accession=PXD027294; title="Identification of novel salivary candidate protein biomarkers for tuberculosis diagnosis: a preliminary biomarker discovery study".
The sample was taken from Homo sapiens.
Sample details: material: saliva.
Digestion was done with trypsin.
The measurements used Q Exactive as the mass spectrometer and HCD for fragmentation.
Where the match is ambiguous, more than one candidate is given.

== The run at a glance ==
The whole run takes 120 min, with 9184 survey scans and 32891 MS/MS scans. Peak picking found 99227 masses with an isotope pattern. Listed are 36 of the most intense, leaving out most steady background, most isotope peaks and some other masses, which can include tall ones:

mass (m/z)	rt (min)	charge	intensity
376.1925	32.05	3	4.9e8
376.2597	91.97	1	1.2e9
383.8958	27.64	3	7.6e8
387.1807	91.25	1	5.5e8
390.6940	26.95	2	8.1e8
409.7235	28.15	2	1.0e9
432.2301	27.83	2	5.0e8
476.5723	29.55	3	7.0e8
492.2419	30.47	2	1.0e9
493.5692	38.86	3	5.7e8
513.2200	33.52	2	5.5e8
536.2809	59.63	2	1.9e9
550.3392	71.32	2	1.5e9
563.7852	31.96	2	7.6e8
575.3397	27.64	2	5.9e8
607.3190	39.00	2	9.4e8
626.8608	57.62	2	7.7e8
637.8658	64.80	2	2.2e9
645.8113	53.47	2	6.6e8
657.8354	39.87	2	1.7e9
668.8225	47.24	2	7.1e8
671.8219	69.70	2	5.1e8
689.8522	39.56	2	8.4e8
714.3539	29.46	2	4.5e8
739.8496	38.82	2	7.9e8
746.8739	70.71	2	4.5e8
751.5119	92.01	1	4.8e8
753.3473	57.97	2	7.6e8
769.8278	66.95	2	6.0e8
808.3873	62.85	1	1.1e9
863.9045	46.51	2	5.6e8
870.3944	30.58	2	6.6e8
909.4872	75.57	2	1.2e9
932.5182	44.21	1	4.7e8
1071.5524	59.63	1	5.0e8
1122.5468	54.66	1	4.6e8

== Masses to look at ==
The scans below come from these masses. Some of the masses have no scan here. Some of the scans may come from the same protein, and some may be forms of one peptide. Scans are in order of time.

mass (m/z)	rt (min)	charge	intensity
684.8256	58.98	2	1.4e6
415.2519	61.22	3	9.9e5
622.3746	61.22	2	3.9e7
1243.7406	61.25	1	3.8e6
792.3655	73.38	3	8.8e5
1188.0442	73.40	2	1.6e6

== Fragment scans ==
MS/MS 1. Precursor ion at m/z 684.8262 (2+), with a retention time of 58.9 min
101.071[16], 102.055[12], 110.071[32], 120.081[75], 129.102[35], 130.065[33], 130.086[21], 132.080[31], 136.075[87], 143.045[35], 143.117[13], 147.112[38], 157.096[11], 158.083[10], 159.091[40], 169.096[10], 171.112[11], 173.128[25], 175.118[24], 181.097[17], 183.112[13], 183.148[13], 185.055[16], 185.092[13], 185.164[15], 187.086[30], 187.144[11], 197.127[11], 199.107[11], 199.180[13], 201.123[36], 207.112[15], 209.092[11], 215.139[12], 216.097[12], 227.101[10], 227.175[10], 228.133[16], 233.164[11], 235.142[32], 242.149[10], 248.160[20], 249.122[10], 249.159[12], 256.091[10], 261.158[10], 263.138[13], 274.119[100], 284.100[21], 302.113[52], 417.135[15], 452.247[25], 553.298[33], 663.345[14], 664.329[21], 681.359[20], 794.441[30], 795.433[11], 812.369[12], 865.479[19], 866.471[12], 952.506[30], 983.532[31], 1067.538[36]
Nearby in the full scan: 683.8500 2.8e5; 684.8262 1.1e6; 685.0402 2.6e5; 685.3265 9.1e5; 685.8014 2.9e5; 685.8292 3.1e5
Fragment matches: 147.112 y1 +K | 248.160 y2 +T | 452.247 y4 +GF | 553.298 y5 +T | 681.359 y6 +Q | 794.441 y7 +I | 865.479 y8 +A | 952.506 y9 +S | 1067.538 y10 +D | 302.113 b2 +DW | 417.135 b3 +D | 129.102 y1-18 | 130.086 y1-17 | 663.345 y6-18 | 664.329 y6-17 | 284.100 b2-18 | 274.119 a2 | 242.149 IQ internal | 249.122 FT internal | 101.071 Imm-Q | 120.081 Imm-F | 159.091 Imm-W
Peptide: DWDSAIQTGFTK
Confidence: high, 99%
From: Heme-binding protein 2 (HEBP2, Q9Y5Z4)

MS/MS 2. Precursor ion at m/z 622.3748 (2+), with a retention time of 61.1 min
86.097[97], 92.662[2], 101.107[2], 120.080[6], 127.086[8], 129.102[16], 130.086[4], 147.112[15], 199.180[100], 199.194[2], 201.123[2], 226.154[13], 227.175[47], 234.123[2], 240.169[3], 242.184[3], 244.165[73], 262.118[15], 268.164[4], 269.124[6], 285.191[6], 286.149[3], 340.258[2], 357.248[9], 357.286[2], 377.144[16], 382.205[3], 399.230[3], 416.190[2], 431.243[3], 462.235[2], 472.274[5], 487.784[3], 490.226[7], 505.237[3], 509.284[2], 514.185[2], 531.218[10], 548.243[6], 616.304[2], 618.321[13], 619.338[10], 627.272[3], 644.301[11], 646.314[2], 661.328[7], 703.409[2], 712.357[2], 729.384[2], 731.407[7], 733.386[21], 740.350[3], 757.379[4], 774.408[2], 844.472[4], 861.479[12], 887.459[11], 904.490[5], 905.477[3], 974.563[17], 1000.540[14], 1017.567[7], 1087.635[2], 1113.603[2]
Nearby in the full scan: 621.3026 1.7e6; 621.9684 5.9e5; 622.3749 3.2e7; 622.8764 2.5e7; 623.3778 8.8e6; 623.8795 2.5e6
Fragment matches: 147.112 y1 +K | 472.274 y4 +PDI | 619.338 y5 +F | 861.479 y7 +EI | 431.243 y7^2 | 1017.567 y8 +R | 509.284 y8^2 | 227.175 b2 +II | 129.102 y1-18 | 130.086 y1-17 | 242.184 y2-18 | 1000.540 y8-17 | 1113.603 y9-17 | 199.180 a2 | 286.149 RE internal | 399.230 IRE internal | 86.097 Imm-L/I | 101.107 Imm-K | 120.080 Imm-F
Peptide: IIREIFPDIK
Confidence: fairly high, 90%
From: DNA-binding protein RFX5 (RFX5, P48382)

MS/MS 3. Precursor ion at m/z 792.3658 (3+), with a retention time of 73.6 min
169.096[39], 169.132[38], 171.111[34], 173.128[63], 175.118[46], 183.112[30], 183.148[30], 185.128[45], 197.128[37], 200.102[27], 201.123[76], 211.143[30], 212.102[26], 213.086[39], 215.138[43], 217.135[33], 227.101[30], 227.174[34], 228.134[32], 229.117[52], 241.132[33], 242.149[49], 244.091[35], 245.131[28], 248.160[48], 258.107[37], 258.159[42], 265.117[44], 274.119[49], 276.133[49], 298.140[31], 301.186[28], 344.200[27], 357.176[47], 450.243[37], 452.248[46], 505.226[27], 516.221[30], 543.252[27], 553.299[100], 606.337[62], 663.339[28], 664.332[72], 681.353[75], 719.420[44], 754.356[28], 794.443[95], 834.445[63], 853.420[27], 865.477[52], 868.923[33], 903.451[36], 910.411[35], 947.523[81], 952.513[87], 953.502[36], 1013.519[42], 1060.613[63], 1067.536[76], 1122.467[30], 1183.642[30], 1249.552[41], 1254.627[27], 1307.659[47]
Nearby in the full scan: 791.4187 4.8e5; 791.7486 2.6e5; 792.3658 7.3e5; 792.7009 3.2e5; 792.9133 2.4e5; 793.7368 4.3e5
Relative to scan 1, this peptide measures about 1006.44 Da heavier. The peaks in common include scan 1's y2, y4, y5, y6, y7, y8, y9 and y10.
Fragment matches: 248.160 y2 +TK | 452.248 y4 +GF | 553.299 y5 +T | 681.353 y6 +Q | 794.443 y7 +I | 865.477 y8 +A | 952.513 y9 +S | 1067.536 y10 +D | 1122.467 b10 | 663.339 y6-18 | 664.332 y6-17 | 543.252 b5-18 | 258.159 a2
Peptide: WVSTSVESMDWDSAIQTGFTK
Confidence: fairly high, 90%
From: Heme-binding protein 2 (HEBP2, Q9Y5Z4)

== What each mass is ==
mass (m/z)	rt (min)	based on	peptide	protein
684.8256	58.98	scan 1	DWDSAIQTGFTK	HEBP2
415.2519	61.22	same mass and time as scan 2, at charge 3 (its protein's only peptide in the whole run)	IIREIFPDIK	RFX5 (rests on one peptide)
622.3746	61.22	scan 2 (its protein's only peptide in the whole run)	IIREIFPDIK	RFX5 (rests on one peptide)
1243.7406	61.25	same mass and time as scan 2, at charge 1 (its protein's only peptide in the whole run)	IIREIFPDIK	RFX5 (rests on one peptide)
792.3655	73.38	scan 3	WVSTSVESMDWDSAIQTGFTK	HEBP2
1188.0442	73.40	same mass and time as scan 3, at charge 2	WVSTSVESMDWDSAIQTGFTK	HEBP2

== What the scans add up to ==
- Scans 1 and 3: 2 peptides of Heme-binding protein 2 (HEBP2, Q9Y5Z4). These scans cover residues 48-68 of its 205 residues.